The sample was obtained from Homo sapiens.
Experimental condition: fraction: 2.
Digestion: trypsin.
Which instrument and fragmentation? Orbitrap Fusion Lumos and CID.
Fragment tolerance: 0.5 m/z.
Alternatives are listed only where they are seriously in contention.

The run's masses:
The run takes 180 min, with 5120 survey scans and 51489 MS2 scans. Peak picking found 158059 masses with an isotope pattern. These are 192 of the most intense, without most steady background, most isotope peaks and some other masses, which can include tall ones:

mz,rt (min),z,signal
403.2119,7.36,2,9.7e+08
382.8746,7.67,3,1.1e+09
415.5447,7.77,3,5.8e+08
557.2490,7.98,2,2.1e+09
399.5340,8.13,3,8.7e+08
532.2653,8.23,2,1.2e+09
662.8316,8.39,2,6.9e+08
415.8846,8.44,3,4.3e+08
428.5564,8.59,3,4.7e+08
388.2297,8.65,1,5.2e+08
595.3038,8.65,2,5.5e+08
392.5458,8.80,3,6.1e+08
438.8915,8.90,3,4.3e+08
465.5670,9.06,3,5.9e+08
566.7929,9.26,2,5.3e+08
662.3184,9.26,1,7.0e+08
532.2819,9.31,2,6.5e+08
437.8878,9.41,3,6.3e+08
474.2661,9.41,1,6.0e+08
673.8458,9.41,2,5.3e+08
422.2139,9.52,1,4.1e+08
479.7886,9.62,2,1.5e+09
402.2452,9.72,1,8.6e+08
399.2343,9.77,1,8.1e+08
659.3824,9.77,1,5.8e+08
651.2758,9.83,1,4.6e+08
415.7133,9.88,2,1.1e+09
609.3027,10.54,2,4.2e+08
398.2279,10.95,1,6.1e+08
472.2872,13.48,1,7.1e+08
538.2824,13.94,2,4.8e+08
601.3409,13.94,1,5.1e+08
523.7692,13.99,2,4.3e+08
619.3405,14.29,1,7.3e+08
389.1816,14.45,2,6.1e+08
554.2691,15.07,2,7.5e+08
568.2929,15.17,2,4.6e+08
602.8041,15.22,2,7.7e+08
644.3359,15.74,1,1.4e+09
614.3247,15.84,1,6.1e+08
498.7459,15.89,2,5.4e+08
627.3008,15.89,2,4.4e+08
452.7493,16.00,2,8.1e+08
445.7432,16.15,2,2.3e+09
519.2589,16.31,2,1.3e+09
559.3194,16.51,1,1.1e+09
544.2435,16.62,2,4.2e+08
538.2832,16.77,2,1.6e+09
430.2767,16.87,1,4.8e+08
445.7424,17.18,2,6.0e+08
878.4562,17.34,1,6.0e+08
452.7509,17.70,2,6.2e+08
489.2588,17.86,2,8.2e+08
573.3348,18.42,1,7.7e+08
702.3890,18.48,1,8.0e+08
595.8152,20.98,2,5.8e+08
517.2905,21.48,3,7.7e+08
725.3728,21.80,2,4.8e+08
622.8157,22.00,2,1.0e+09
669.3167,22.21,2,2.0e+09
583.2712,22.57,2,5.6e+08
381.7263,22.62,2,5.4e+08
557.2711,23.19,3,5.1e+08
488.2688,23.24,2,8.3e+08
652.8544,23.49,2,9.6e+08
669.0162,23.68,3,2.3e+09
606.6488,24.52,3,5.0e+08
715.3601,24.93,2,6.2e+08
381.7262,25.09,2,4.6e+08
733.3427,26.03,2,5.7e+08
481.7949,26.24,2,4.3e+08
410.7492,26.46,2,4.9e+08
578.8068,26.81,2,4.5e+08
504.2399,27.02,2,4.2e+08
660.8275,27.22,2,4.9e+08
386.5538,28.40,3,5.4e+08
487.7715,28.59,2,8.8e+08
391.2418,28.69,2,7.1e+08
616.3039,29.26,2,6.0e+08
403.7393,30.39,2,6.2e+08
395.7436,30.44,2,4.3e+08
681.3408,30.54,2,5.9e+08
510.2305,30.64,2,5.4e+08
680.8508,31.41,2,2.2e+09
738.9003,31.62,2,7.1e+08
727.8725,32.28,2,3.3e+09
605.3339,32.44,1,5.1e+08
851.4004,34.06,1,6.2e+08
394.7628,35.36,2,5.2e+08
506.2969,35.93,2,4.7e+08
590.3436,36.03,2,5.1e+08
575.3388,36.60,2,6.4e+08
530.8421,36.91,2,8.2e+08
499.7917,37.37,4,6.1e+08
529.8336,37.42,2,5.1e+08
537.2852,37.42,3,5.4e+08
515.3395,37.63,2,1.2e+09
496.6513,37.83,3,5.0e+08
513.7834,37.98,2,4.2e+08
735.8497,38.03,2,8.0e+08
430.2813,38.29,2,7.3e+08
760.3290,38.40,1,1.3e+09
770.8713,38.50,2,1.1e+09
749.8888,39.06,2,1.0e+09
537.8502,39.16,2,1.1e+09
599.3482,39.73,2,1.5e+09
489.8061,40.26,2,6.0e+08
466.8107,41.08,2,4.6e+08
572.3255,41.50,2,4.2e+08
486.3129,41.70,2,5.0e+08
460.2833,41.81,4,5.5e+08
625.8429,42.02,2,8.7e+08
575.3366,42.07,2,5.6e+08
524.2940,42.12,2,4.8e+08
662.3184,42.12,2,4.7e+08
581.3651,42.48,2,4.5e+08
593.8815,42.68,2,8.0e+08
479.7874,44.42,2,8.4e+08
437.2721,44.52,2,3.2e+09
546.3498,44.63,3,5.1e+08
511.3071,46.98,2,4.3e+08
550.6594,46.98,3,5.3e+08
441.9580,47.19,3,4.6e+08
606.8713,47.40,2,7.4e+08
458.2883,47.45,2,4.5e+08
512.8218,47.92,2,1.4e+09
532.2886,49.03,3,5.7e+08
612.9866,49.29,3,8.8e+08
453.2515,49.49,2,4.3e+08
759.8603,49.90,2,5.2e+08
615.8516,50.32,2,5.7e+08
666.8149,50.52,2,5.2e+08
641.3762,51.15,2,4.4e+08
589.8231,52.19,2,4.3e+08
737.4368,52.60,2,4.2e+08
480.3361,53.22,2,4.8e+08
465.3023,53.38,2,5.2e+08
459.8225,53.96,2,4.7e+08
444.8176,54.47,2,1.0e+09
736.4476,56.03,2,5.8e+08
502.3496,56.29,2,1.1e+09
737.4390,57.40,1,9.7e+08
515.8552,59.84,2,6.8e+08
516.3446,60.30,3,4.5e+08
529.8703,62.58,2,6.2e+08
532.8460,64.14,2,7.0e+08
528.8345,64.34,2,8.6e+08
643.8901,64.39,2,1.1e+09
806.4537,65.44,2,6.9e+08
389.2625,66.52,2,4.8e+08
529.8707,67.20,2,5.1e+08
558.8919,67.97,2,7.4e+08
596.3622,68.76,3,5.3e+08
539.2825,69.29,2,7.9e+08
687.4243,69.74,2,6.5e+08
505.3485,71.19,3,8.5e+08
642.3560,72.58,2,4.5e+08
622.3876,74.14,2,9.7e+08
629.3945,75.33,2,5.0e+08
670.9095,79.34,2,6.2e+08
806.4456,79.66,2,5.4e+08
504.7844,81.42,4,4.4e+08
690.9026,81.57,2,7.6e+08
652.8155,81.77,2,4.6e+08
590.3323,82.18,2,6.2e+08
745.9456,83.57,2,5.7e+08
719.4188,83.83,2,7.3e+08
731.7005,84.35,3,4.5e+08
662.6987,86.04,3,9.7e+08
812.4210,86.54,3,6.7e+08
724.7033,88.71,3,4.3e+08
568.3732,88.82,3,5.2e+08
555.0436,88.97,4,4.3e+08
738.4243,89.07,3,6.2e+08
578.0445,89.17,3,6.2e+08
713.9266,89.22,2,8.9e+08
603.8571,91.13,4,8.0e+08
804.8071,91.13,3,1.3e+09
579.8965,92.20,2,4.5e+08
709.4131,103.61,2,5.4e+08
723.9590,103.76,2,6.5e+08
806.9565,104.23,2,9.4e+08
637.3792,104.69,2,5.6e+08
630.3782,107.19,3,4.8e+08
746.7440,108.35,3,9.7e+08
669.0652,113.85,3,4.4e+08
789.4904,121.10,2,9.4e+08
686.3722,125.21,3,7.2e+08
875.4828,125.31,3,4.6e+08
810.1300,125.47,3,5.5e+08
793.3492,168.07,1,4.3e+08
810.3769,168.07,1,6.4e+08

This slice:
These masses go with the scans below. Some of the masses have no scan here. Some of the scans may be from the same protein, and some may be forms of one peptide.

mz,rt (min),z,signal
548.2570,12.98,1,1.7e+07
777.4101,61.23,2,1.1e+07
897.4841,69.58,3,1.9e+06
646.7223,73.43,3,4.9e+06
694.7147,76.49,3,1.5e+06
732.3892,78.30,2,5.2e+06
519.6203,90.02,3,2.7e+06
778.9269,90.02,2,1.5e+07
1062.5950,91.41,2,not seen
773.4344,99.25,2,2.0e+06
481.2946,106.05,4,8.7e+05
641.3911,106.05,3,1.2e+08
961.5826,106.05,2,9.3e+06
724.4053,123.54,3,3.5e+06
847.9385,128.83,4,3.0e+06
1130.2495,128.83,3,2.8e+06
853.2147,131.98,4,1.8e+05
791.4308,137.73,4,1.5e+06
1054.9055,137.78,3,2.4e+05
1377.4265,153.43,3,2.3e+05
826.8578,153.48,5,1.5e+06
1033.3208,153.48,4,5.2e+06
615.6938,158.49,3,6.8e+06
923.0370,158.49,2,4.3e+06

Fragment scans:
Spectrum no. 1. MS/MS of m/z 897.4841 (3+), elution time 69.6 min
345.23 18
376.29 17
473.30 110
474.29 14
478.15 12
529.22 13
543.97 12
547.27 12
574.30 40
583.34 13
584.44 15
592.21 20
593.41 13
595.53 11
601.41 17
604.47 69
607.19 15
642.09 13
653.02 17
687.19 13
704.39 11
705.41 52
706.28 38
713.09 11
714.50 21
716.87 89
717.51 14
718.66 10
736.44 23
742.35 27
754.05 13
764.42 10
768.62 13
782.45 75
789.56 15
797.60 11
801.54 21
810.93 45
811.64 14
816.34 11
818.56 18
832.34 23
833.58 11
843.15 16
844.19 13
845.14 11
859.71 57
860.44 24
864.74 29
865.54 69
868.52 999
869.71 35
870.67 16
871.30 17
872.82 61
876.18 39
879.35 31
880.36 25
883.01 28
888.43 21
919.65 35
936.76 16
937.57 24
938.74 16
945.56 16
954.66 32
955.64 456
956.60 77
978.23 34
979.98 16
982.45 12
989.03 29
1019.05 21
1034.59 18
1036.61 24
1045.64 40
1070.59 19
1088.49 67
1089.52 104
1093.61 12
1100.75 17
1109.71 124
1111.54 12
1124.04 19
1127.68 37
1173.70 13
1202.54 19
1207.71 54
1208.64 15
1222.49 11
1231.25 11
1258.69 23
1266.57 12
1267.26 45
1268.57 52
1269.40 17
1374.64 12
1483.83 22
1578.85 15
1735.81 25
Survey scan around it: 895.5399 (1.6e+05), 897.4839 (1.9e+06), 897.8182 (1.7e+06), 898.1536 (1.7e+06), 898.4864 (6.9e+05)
Ion assignments: 473.30: y2, 714.50: y4, 801.54: y5, 955.64: y7, 1127.68: y9, 1258.69: y10, 1483.83: y12, 742.35: y12^2, 978.23: y14^2, 736.44: b4, 1207.71: b6, 604.47: b6^2, 716.87: b8^2, 782.45: b9^2, 810.93: b10^2, 1735.81: b11, 868.52: b11^2, 989.03: b14^2, 1045.64: b15^2, 1109.71: b16^2, 937.57: y7-H2O, 1036.61: b15-H2O^2, 474.29: y2 iso1, 938.74: y7-H2O iso1, 956.60: y7 iso1, 1208.64: b6 iso1
Hits:
1. [+229.1629]-DVYEK[+229.1629]NPQMGDPGSLQPK[+229.1629]	confident
Protein: Formin-binding protein 1-like (FNBP1L, Q5T0N5)

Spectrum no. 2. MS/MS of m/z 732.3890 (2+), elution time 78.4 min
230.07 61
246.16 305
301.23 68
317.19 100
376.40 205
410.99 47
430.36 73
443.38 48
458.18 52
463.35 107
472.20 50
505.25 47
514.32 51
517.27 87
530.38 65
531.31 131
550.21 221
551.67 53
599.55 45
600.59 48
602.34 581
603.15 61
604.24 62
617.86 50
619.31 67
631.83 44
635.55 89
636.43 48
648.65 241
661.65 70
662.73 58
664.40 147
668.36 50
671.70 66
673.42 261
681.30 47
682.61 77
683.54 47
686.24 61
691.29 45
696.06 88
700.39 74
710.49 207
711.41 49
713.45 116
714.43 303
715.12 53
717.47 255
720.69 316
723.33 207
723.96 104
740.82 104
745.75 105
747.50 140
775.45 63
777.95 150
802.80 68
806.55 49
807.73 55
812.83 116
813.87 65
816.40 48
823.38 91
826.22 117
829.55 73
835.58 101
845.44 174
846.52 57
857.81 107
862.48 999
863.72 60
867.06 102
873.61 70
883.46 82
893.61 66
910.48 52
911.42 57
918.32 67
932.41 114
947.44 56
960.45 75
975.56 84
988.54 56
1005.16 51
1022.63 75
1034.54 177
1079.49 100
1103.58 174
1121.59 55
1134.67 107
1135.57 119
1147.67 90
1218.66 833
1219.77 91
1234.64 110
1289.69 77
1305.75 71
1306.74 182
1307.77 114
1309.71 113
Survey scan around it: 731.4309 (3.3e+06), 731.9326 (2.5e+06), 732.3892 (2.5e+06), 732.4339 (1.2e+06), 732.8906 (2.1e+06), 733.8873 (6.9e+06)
Ion assignments: 246.16: y2, 602.34: y5, 717.47: y6, 816.40: y7, 947.44: y8, 1034.54: y9, 1147.67: y10, 317.19: b1, 430.36: b2, 517.27: b3, 747.50: b5, 862.48: b6, 975.56: b7, 1103.58: b8, 1218.66: b9, 1289.69: b10, 472.20: y4-NH3, 700.39: y6-NH3, 723.33: p-H2O^2, 603.15: y5 iso1, 1219.77: b9 iso1
Hits:
1. [+229.1629]-SLSMVDLQDAR	confident
Protein: Disabled homolog 2-interacting protein (DAB2IP, Q5VWQ8)

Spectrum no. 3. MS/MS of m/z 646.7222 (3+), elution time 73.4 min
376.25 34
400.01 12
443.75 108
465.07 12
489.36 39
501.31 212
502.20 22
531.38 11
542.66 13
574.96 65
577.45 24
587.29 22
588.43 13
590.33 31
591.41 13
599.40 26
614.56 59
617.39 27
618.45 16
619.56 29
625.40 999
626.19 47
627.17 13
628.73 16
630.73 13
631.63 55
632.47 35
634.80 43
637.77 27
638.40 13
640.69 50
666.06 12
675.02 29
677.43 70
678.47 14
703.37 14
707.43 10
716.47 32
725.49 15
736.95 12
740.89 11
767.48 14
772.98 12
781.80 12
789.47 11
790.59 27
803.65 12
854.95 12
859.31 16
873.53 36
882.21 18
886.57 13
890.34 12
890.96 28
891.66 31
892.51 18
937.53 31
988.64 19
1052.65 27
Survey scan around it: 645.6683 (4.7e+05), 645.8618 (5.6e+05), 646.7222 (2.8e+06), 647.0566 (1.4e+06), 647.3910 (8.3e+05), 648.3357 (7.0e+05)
Ion assignments: 376.25: y1, 489.36: y2, 590.33: y3, 677.43: y4, 790.59: y5, 937.53: y6, 1052.65: y7, 587.29: b1, 443.75: b4^2, 501.31: b5^2, 574.96: b6^2, 675.02: b8^2, 591.41: y3 iso1, 678.47: y4 iso1
Hits:
1. [+229.1629]-K[+229.1629]ALDDM[+15.9949]ISTLK[+229.1629]	confident
Protein: T-complex protein 1 subunit gamma (CCT3, P49368)

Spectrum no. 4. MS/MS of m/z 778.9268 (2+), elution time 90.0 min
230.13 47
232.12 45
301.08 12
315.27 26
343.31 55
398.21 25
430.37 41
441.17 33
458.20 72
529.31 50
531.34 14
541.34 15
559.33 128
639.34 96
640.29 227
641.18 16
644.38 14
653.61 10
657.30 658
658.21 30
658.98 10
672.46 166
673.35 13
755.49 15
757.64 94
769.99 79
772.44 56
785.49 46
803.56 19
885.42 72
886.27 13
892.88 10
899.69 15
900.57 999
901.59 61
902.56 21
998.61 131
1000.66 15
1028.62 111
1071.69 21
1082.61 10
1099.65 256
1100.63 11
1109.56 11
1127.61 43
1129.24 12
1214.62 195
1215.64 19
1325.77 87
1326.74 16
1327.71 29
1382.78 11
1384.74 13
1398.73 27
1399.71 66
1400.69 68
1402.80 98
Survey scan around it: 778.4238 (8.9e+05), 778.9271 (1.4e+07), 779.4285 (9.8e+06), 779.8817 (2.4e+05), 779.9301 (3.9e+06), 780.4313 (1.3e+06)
Ion assignments: 232.12: y2, 458.20: y4, 529.31: y5, 657.30: y6, 772.44: y7, 885.42: y8, 998.61: y9, 1127.61: y10, 1214.62: y11, 343.31: b1, 430.37: b2, 559.33: b3, 672.46: b4, 785.49: b5, 900.57: b6, 1028.62: b7, 1099.65: b8, 1325.77: b10, 1382.78: b11, 441.17: y4-NH3, 639.34: y6-H2O, 640.29: y6-NH3, 1109.56: y10-H2O, 541.34: b3-H2O, 315.27: a1, 531.34: a3, 757.64: a5, 1071.69: a8, 769.99: p-H2O^2, 641.18: y6-NH3 iso1, 658.21: y6 iso1, 673.35: b4 iso1, 886.27: y8 iso1, 901.59: b6 iso1, 1100.63: b8 iso1, 1215.64: y11 iso1, 1326.74: b10 iso1
Hits:
1. [+229.1629]-LSELLDQAPEGR	confident
Protein: Mucosa-associated lymphoid tissue lymphoma translocation protein 1 (MALT1, Q9UDY8)

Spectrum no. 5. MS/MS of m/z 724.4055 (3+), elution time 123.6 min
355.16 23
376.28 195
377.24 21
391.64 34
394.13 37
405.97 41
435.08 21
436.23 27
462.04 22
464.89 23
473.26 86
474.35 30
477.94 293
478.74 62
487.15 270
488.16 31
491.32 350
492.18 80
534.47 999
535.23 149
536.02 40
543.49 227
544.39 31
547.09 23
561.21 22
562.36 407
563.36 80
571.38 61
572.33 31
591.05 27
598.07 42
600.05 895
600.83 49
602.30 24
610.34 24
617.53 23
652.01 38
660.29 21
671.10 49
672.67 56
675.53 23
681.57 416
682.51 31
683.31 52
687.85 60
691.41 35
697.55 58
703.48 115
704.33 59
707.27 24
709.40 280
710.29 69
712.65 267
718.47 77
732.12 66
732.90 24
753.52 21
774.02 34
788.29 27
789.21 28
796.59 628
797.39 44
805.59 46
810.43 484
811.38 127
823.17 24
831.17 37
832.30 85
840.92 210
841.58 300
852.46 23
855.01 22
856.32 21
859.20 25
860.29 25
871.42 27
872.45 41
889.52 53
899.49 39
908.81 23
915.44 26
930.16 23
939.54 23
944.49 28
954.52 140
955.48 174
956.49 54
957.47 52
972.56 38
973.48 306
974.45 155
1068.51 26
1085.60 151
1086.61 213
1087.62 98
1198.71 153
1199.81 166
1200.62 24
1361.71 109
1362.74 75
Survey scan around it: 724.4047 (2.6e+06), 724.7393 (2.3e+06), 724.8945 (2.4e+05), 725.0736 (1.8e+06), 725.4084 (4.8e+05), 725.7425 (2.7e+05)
Ion assignments: 376.28: y1, 491.32: y2, 562.36: y3, 709.40: y4, 810.43: y5, 973.48: y6, 1086.61: y7, 1199.81: y8, 571.38: b3, 972.56: b7, 1085.60: b8, 543.49: b8^2, 1198.71: b9, 600.05: b9^2, 1361.71: b10, 681.57: b10^2, 840.92: b13^2, 473.26: y2-H2O, 691.41: y4-H2O, 955.48: y6-H2O, 954.52: b7-H2O, 477.94: b7-H2O^2, 534.47: b8-H2O^2, 796.59: b12-H2O^2, 487.15: b7^2 or y6^2, 377.24: y1 iso1, 492.18: y2 iso1, 563.36: y3 iso1, 710.29: y4 iso1, 811.38: y5 iso1, 974.45: y6 iso1, 1087.62: y7 iso1, 1200.62: y8 iso1, 1362.74: b10 iso1
Hits:
1. [+229.1629]-DLITQATLLYTM[+15.9949]ADK[+229.1629]	confident
Protein: RNA polymerase-associated protein CTR9 homolog (CTR9, Q6PD62)

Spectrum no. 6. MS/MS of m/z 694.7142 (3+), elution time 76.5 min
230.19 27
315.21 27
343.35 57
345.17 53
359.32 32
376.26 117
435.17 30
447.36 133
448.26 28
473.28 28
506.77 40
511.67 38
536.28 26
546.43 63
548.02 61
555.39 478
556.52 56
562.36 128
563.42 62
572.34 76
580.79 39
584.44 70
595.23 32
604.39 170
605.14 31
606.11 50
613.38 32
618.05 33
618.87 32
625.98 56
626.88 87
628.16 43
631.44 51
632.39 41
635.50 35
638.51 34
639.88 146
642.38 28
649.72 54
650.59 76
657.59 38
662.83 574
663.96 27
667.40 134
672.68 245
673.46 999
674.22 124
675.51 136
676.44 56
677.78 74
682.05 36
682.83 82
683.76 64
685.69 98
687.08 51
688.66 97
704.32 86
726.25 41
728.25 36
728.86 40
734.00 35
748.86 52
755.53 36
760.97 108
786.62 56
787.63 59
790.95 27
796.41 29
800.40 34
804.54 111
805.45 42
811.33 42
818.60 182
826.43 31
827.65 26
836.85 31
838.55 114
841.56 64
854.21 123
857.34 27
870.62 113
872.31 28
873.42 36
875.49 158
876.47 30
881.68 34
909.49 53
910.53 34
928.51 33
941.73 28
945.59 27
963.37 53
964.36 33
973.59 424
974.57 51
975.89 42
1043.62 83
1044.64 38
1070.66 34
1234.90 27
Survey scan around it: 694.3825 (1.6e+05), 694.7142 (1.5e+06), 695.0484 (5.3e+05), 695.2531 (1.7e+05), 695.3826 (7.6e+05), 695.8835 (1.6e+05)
Ion assignments: 376.26: y1, 447.36: y2, 562.36: y3, 675.51: y4, 804.54: y5, 875.49: y6, 506.77: y7^2, 555.39: y8^2, 870.62: y14^2, 343.35: b1, 973.59: b7, 1070.66: b8, 604.39: b9^2, 704.32: b11^2, 760.97: b12^2, 818.60: b13^2, 854.21: b14^2, 359.32: y1-NH3, 688.66: p-H2O^3, 448.26: y2 iso1, 563.42: y3 iso1, 676.44: y4 iso1, 805.45: y5 iso1, 876.47: y6 iso1, 974.57: b7 iso1
Hits:
1. [+229.1629]-IPM[+15.9949]SLGEPHAELDAK[+229.1629]	confident
Protein: PIH1 domain-containing protein 1 (PIH1D1, Q9NWS0)

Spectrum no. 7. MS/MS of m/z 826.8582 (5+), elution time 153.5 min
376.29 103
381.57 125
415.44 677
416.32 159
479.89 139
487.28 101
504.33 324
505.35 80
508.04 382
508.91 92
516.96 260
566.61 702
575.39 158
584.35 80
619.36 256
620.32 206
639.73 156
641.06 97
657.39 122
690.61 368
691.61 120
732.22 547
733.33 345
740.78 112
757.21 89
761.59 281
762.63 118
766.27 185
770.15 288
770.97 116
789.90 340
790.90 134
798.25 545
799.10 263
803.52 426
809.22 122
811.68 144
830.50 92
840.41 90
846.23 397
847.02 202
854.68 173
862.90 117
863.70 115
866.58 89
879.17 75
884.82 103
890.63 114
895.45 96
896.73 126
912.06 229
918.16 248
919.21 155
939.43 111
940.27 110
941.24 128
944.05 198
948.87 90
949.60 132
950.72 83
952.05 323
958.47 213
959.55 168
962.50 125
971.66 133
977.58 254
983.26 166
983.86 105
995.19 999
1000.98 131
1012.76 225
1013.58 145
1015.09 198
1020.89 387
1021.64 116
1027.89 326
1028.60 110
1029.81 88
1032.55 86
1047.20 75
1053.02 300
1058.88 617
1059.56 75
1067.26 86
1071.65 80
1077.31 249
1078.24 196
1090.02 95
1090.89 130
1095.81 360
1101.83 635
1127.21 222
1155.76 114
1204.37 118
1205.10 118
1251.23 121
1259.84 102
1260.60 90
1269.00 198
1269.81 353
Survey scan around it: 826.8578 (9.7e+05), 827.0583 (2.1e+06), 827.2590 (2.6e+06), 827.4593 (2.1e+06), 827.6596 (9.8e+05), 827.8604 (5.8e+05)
Ion assignments: 376.29: y1, 504.33: y2, 619.36: y3, 732.22: y4, 415.44: y5^2, 958.47: y6, 1071.65: y7, 1027.89: y23^3, 761.59: b5, 949.60: b7, 1090.02: b16^2, 1204.37: b18^2, 830.50: b6-H2O, 1032.55: b8-H2O, 690.61: b4 or b11^2, 505.35: y2 iso1, 762.63: b5 iso1, 950.72: b7 iso1
Hits:
1. [+229.1629]-YIAIASTTVETTDPEK[+229.1629]EVEPALELLEPIDQK[+229.1629]	confident
Protein: Rab GDP dissociation inhibitor alpha (GDI1, P31150)

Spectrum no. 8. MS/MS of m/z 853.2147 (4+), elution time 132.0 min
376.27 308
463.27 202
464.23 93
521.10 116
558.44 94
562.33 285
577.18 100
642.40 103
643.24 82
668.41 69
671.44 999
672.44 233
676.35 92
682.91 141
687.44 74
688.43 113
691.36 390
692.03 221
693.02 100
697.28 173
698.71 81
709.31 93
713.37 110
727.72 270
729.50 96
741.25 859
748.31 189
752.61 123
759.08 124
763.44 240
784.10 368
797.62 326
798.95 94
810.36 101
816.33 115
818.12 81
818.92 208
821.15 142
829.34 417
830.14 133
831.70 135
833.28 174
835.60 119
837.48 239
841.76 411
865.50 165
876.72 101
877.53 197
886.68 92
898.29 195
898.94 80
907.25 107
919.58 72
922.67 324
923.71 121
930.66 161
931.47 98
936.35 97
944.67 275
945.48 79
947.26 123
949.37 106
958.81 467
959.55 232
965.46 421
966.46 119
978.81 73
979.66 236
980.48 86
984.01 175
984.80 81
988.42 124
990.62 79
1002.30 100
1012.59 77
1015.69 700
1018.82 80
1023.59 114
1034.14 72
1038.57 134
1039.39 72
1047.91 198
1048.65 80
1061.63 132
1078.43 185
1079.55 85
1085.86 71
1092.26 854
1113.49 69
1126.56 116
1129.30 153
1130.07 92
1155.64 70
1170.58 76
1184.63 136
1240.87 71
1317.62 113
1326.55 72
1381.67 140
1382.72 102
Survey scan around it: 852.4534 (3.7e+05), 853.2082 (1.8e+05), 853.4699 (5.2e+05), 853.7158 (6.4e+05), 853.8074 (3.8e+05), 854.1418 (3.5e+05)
Ion assignments: 376.27: y1, 463.27: y2, 729.50: y4, 816.33: y5, 1381.67: y10, 691.36: y10^2, 829.34: y12^2, 922.67: y14^2, 978.81: y15^2, 1047.91: y16^2, 1129.30: y17^2, 687.44: b5, 784.10: b12^2, 841.76: b13^2, 958.81: b15^2, 1382.72: y10 iso1
Hits:
1. [+229.1629]-LVMGGPQQLYHLDAYIPLQINSHESK[+229.1629]	confident
Protein: PIH1 domain-containing protein 1 (PIH1D1, Q9NWS0)

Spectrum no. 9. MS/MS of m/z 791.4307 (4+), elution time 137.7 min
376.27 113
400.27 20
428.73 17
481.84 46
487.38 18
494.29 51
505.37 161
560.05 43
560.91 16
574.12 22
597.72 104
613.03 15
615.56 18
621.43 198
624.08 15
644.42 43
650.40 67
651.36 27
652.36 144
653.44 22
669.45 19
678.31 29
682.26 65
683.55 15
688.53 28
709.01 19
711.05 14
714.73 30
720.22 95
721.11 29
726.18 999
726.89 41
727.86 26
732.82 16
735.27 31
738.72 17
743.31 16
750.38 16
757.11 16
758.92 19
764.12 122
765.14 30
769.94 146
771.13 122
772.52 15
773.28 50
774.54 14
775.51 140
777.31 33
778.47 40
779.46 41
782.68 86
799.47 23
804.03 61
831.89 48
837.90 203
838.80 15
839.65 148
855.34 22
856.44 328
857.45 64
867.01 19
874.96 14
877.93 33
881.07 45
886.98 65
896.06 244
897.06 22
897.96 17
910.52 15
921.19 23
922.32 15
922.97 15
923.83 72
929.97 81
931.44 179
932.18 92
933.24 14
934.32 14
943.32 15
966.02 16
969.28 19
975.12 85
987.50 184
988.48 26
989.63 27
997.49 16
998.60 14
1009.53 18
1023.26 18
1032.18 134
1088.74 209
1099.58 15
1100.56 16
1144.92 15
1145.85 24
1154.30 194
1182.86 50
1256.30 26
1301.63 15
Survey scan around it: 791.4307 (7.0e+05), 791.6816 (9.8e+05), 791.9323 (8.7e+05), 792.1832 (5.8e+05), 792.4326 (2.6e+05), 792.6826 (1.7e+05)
Ion assignments: 376.27: y1, 505.37: y2, 652.36: y3, 799.47: y4, 400.27: y4^2, 856.44: y5, 987.50: y6, 494.29: y6^2, 481.84: b4^2, 804.03: b10^2, 839.65: b11^2, 896.06: b12^2, 931.44: b13^2, 975.12: b14^2, 1032.18: b15^2, 1088.74: b16^2, 1154.30: b17^2, 1182.86: b18^2, 1256.30: b19^2, 769.94: y12-H2O^2, 653.44: y3 iso1, 857.45: y5 iso1, 988.48: y6 iso1
Hits:
1. [+229.1629]-IYK[+229.1629]VPSTETEALASNLMGM[+15.9949]FEK[+229.1629]	confident
Protein: Rab GDP dissociation inhibitor alpha (GDI1, P31150)

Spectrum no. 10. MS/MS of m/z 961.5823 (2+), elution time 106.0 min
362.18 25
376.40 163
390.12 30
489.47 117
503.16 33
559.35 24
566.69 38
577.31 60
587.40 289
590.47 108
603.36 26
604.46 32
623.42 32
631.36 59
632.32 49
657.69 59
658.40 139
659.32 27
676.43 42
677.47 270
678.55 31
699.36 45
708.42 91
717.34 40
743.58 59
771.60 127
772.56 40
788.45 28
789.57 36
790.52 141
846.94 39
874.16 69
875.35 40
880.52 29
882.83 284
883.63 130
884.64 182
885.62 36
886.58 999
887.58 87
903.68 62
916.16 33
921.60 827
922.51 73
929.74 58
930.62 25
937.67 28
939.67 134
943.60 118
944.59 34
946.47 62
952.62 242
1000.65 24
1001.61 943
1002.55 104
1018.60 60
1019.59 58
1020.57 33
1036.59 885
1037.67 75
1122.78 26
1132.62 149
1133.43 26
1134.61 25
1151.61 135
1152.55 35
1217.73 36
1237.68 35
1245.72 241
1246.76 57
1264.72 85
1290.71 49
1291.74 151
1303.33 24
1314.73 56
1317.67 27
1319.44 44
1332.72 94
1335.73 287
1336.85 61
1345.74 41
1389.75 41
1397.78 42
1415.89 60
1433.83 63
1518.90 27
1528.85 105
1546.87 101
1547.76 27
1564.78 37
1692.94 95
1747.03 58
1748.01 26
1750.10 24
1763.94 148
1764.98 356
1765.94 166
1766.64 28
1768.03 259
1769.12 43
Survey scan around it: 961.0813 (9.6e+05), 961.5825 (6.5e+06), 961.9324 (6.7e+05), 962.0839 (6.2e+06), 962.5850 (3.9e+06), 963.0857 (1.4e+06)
Against scan 3, this peptide measures about 15.99 Da lighter. Shared peaks include scan 3's b1, y1, y2, y3, y4 and y5. Shifted by that mass: that scan's y6 to 921.60, y7 to 1036.59.
Ion assignments: 376.40: y1, 489.47: y2, 590.47: y3, 677.47: y4, 790.52: y5, 921.60: y6, 1036.59: y7, 1151.61: y8, 1264.72: y9, 1335.73: y10, 587.40: b1, 658.40: b2, 771.60: b3, 886.58: b4, 1001.61: b5, 1132.62: b6, 1245.72: b7, 1332.72: b8, 1433.83: b9, 1546.87: b10, 1018.60: y7-H2O, 1317.67: y10-H2O, 1314.73: b8-H2O, 1415.89: b9-H2O, 1528.85: b10-H2O, 559.35: a1, 743.58: a3, 1217.73: a7, 1518.90: a10, 952.62: p-H2O^2, 659.32: b2 iso1, 678.55: y4 iso1, 887.58: b4 iso1, 922.51: y6 iso1, 1002.55: b5 iso1, 1037.67: y7 iso1, 1133.43: b6 iso1, 1152.55: y8 iso1, 1336.85: y10 iso1, 1547.76: b10 iso1
Hits:
1. [+229.1629]-K[+229.1629]ALDDMISTLK[+229.1629]	confident
Protein: T-complex protein 1 subunit gamma (CCT3, P49368)

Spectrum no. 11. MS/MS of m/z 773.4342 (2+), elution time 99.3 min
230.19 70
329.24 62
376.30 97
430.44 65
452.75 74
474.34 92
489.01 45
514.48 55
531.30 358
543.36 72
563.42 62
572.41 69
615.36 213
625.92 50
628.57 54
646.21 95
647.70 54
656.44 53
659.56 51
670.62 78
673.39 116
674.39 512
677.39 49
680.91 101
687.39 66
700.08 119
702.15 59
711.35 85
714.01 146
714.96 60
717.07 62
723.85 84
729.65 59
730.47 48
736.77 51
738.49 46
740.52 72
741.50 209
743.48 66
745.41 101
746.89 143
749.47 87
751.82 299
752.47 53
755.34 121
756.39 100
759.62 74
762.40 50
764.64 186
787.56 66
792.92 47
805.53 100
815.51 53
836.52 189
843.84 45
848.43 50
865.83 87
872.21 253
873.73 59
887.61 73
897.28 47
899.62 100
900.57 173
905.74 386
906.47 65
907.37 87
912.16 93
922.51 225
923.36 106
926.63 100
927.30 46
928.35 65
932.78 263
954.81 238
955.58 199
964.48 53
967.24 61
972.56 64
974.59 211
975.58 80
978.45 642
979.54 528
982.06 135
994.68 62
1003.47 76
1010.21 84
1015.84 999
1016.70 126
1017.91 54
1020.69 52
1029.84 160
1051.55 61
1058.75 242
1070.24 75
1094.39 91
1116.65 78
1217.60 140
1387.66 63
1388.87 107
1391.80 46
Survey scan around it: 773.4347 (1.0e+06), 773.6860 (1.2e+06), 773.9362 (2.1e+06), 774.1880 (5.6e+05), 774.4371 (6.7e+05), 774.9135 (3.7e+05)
Ion assignments: 531.30: y4, 646.21: y5, 1003.47: y8, 1116.65: y9, 1217.60: y10, 329.24: b1, 543.36: b3, 674.39: b4, 787.56: b5, 900.57: b6, 656.44: b4-H2O, 764.64: p-H2O^2
Hits:
1. [+229.1629]-VTLMLLDQNNR	confident
Protein: TNF receptor-associated factor 2 (TRAF2, Q12933)

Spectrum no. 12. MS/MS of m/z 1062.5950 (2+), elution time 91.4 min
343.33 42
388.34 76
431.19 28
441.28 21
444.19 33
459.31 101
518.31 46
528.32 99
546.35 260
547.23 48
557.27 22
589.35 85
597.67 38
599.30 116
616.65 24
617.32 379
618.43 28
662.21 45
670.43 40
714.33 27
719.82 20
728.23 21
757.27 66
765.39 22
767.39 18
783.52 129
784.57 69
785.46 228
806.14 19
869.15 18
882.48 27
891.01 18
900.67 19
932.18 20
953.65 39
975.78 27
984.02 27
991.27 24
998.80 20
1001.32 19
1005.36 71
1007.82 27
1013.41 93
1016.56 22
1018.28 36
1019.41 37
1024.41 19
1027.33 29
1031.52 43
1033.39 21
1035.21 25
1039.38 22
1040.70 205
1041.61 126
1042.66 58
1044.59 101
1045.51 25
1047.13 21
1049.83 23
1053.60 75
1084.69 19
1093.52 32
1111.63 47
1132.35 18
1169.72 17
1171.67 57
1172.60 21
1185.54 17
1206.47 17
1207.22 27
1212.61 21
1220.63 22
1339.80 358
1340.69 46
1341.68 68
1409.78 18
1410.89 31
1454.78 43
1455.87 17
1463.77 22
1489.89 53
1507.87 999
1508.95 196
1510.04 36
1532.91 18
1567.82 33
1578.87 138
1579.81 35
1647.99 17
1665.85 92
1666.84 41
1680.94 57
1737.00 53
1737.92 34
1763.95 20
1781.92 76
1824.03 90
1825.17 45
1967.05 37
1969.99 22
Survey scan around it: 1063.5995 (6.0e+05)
Ion assignments: 343.33: y3, 444.19: y4, 557.27: y5, 670.43: y6, 783.52: y7, 1171.67: y11, 1339.80: y13, 1410.89: y14, 1507.87: y15, 1578.87: y16, 1665.85: y17, 1737.00: y18, 1824.03: y19, 388.34: b2, 459.31: b3, 546.35: b4, 617.32: b5, 714.33: b6, 785.46: b7, 882.48: b8, 953.65: b9, 1040.70: b10, 1111.63: b11, 1212.61: b12, 1341.68: b13, 1454.78: b14, 1567.82: b15, 1680.94: b16, 1781.92: b17, 1489.89: y15-H2O, 441.28: b3-H2O, 528.32: b4-H2O, 599.30: b5-H2O, 1093.52: b11-H2O, 1763.95: b17-H2O, 518.31: a4, 589.35: a5, 1053.60: p-H2O^2, 547.23: b4 iso1, 618.43: b5 iso1, 784.57: y7 iso1, 1041.61: b10 iso1, 1172.60: y11 iso1, 1340.69: y13 iso1, 1455.87: b14 iso1, 1508.95: y15 iso1, 1579.81: y16 iso1, 1666.84: y17 iso1, 1737.92: y18 iso1, 1825.17: y19 iso1
Hits:
1. [+229.1629]-ASASAPAPASATEILLTPAR	confident
Protein: Integral membrane protein 2C (ITM2C, Q9NQX7)

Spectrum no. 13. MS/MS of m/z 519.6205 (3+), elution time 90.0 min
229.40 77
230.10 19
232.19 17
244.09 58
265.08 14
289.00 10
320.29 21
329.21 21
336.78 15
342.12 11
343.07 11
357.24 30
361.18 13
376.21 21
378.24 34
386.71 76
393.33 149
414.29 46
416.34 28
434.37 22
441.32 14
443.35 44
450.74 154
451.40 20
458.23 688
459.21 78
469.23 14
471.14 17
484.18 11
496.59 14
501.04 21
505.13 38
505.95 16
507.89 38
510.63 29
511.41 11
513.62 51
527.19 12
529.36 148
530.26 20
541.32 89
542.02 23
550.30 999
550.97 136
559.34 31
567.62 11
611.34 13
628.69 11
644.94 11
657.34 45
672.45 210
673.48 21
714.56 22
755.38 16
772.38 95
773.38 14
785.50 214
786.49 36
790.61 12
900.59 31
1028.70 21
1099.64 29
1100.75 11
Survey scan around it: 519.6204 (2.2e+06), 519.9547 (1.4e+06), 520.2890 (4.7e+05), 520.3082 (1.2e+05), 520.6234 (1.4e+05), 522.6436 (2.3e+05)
The same neutral mass as scan 4, at another charge and at about the same time. Shared peaks include scan 4's b5, b6, b7, b8, y4, y5, y6 and y7.
Ion assignments: 458.23: y4, 529.36: y5, 657.34: y6, 329.21: y6^2, 772.38: y7, 386.71: y7^2, 443.35: y8^2, 559.34: b3, 672.45: b4, 785.50: b5, 393.33: b5^2, 900.59: b6, 450.74: b6^2, 1028.70: b7, 1099.64: b8, 550.30: b8^2, 320.29: y6-H2O^2, 434.37: y8-H2O^2, 541.32: b3-H2O or b8-H2O^2, 459.21: y4 iso1, 530.26: y5 iso1, 673.48: b4 iso1, 773.38: y7 iso1, 786.49: b5 iso1, 1100.75: b8 iso1
Hits:
1. [+229.1629]-LSELLDQAPEGR	confident
Protein: Mucosa-associated lymphoid tissue lymphoma translocation protein 1 (MALT1, Q9UDY8)

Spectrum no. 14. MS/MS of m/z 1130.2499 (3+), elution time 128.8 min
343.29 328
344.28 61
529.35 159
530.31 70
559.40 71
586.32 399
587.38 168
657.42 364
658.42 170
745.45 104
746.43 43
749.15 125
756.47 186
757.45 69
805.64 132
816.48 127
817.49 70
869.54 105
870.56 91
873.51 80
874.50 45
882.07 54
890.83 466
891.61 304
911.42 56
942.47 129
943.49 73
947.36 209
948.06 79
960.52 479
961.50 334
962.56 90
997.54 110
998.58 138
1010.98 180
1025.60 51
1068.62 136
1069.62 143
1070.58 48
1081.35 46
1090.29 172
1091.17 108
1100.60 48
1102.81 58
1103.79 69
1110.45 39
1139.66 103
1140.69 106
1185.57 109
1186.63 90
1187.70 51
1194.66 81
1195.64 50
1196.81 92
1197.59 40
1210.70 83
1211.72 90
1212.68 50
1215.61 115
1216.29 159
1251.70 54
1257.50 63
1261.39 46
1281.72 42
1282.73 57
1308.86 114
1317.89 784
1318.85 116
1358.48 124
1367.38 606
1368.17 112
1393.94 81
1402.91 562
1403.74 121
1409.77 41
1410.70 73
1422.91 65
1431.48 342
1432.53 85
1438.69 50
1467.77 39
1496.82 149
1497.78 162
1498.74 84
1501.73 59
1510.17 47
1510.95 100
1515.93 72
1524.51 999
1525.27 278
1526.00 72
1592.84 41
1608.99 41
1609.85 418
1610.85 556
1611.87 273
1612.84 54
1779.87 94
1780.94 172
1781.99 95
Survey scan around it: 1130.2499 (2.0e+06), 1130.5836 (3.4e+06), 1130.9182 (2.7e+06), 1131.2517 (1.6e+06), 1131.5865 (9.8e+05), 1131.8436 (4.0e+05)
Ion assignments: 343.29: y3, 529.35: y4, 586.32: y5, 657.42: y6, 756.47: y7, 869.54: y8, 997.54: y9, 1068.62: y10, 1139.66: y11, 1210.70: y12, 1281.72: y13, 1409.77: y14, 1779.87: y18, 890.83: y18^2, 947.36: y19^2, 1102.81: y22^2, 1215.61: y25^2, 559.40: b3, 745.45: b5, 816.48: b6, 873.51: b7, 960.52: b8, 1185.57: b11, 1282.73: b12, 1496.82: b14, 749.15: b14^2, 1609.85: b15, 805.64: b15^2, 1090.29: b21^2, 1196.81: b24^2, 942.47: b8-H2O, 1251.70: b25-H2O^2, 1100.60: a10, 530.31: y4 iso1, 587.38: y5 iso1, 658.42: y6 iso1, 746.43: b5 iso1, 757.45: y7 iso1, 817.49: b6 iso1, 874.50: b7 iso1, 943.49: b8-H2O iso1, 961.50: b8 iso1, 1186.63: b11 iso1, 1497.78: b14 iso1
Hits:
1. [+229.1629]-TLDGEAGSPAGPDVLPTDGQAAAAQLVAGWPAR	confident
Protein: Disabled homolog 2-interacting protein (DAB2IP, Q5VWQ8)

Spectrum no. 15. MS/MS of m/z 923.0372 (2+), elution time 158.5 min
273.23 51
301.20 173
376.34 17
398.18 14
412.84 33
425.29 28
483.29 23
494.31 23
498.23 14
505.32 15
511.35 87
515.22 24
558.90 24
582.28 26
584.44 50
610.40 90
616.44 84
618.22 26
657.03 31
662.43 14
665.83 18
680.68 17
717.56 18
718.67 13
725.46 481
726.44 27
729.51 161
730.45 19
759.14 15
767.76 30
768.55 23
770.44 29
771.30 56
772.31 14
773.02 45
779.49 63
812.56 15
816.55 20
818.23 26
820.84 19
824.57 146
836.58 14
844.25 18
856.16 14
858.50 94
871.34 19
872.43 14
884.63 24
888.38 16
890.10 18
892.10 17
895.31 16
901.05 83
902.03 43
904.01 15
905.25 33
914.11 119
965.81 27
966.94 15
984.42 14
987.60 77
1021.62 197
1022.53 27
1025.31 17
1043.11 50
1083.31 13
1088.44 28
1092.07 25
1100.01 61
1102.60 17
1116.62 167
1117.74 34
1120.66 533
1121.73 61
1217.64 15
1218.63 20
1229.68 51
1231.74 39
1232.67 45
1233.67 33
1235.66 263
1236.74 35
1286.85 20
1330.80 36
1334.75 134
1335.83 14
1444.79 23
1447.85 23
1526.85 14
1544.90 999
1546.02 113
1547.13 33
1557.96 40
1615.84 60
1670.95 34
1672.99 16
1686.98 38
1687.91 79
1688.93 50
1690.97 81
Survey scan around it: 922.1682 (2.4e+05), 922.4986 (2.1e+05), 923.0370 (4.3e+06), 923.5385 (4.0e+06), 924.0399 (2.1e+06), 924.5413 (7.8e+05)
Ion assignments: 515.22: y4, 616.44: y5, 729.51: y6, 858.50: y7, 1021.62: y8, 1120.66: y9, 1235.66: y10, 1334.75: y11, 1447.85: y12, 1544.90: y13, 773.02: y13^2, 301.20: b1, 511.35: b3, 610.40: b4, 725.46: b5, 824.57: b6, 987.60: b7, 1116.62: b8, 1229.68: b9, 1330.80: b10, 1444.79: b11, 1557.96: b12, 1670.95: b13, 273.23: a1, 483.29: a3, 914.11: p-H2O^2, 726.44: b5 iso1, 730.45: y6 iso1, 1022.53: y8 iso1, 1117.74: b8 iso1, 1121.73: y9 iso1, 1236.74: y10 iso1, 1335.83: y11 iso1, 1546.02: y13 iso1
Hits:
1. [+229.1629]-APLVDVYELTNLLR	confident
Protein: Mucosa-associated lymphoid tissue lymphoma translocation protein 1 (MALT1, Q9UDY8)

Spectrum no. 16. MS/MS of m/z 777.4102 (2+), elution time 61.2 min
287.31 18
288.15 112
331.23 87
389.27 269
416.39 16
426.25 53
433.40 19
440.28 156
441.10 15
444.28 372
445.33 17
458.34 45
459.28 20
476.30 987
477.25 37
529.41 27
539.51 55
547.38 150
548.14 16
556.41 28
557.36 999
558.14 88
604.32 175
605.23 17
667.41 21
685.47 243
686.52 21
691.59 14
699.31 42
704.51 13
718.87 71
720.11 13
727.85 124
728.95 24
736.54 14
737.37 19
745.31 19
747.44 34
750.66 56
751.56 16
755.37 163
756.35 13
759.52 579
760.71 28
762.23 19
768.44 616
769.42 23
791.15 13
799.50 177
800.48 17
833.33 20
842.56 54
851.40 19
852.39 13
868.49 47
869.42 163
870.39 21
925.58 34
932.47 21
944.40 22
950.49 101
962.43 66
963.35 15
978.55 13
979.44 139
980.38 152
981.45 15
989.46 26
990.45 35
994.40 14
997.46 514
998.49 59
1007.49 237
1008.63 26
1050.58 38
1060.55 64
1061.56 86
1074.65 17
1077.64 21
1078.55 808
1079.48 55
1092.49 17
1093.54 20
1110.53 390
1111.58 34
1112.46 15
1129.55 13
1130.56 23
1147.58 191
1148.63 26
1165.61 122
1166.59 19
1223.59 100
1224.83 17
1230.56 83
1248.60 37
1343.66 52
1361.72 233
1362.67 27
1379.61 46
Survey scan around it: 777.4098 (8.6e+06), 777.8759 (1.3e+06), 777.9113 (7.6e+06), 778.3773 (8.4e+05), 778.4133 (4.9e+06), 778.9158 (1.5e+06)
Ion assignments: 288.15: y2, 389.27: y3, 476.30: y4, 547.38: y5, 604.32: y6, 755.37: y7, 869.42: y8, 997.46: y9, 1110.53: y10, 1223.59: y11, 331.23: b1, 444.28: b2, 557.36: b3, 685.47: b4, 799.50: b5, 950.49: b6, 1007.49: b7, 1078.55: b8, 1165.61: b9, 1379.61: b11, 458.34: y4-H2O, 979.44: y9-H2O, 980.38: y9-NH3, 539.51: b3-H2O, 667.41: b4-H2O, 932.47: b6-H2O, 989.46: b7-H2O, 990.45: b7-NH3, 1060.55: b8-H2O, 1061.56: b8-NH3, 1147.58: b9-H2O, 1248.60: b10-H2O, 1361.72: b11-H2O, 1050.58: a8, 768.44: p-H2O^2, 445.33: b2 iso1, 477.25: y4 iso1, 605.23: y6 iso1, 686.52: b4 iso1, 756.35: y7 iso1, 800.48: b5 iso1, 870.39: y8 iso1, 981.45: y9-NH3 iso1, 998.49: y9 iso1, 1008.63: b7 iso1, 1079.48: b8 iso1, 1111.58: y10 iso1, 1166.59: b9 iso1
Hits:
1. [+229.1629]-TLIQNC[+47.9847]GASTIR	fairly confident
Protein: T-complex protein 1 subunit gamma (CCT3, P49368)

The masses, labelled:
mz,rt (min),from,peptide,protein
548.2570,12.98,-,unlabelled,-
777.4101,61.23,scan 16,[+229.1629]-TLIQNC[+47.9847]GASTIR,CCT3
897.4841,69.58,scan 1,[+229.1629]-DVYEK[+229.1629]NPQMGDPGSLQPK[+229.1629],FNBP1L
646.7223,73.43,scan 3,[+229.1629]-K[+229.1629]ALDDM[+15.9949]ISTLK[+229.1629],CCT3
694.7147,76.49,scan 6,[+229.1629]-IPM[+15.9949]SLGEPHAELDAK[+229.1629],PIH1D1
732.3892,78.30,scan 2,[+229.1629]-SLSMVDLQDAR,DAB2IP
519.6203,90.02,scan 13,[+229.1629]-LSELLDQAPEGR,MALT1
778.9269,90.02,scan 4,[+229.1629]-LSELLDQAPEGR,MALT1
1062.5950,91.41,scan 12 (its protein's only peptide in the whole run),[+229.1629]-ASASAPAPASATEILLTPAR,ITM2C (rests on one peptide)
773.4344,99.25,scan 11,[+229.1629]-VTLMLLDQNNR,TRAF2
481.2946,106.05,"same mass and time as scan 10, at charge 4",[+229.1629]-K[+229.1629]ALDDMISTLK[+229.1629],CCT3
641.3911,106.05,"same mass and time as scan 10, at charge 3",[+229.1629]-K[+229.1629]ALDDMISTLK[+229.1629],CCT3
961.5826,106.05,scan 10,[+229.1629]-K[+229.1629]ALDDMISTLK[+229.1629],CCT3
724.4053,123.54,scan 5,[+229.1629]-DLITQATLLYTM[+15.9949]ADK[+229.1629],CTR9
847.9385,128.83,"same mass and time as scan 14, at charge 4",[+229.1629]-TLDGEAGSPAGPDVLPTDGQAAAAQLVAGWPAR,DAB2IP
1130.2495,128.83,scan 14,[+229.1629]-TLDGEAGSPAGPDVLPTDGQAAAAQLVAGWPAR,DAB2IP
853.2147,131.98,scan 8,[+229.1629]-LVMGGPQQLYHLDAYIPLQINSHESK[+229.1629],PIH1D1
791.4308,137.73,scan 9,[+229.1629]-IYK[+229.1629]VPSTETEALASNLMGM[+15.9949]FEK[+229.1629],GDI1
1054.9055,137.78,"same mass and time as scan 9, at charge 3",[+229.1629]-IYK[+229.1629]VPSTETEALASNLMGM[+15.9949]FEK[+229.1629],GDI1
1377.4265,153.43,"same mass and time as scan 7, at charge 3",[+229.1629]-YIAIASTTVETTDPEK[+229.1629]EVEPALELLEPIDQK[+229.1629],GDI1
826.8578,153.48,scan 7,[+229.1629]-YIAIASTTVETTDPEK[+229.1629]EVEPALELLEPIDQK[+229.1629],GDI1
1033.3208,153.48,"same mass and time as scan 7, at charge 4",[+229.1629]-YIAIASTTVETTDPEK[+229.1629]EVEPALELLEPIDQK[+229.1629],GDI1
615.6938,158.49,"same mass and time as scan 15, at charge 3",[+229.1629]-APLVDVYELTNLLR,MALT1
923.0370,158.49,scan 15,[+229.1629]-APLVDVYELTNLLR,MALT1

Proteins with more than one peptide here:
- Scans 2 and 14: 2 peptides of Disabled homolog 2-interacting protein (DAB2IP, Q5VWQ8). These scans cover residues 745-788 of its 1189 residues.
- Scans 3, 10 and 16: 2 peptides of T-complex protein 1 subunit gamma (CCT3, P49368). These scans cover residues 128-138 and 450-461 of its 545 residues.
- Scans 4, 13 and 15: 2 peptides of Mucosa-associated lymphoid tissue lymphoma translocation protein 1 (MALT1, Q9UDY8). These scans cover residues 41-52 and 361-374 of its 824 residues.
- Scans 6 and 8: 2 peptides of PIH1 domain-containing protein 1 (PIH1D1, Q9NWS0). These scans cover residues 99-113 and 244-269 of its 290 residues.
- Scans 7 and 9: 2 peptides of Rab GDP dissociation inhibitor alpha (GDI1, P31150). These scans cover residues 116-137 and 349-379 of its 447 residues.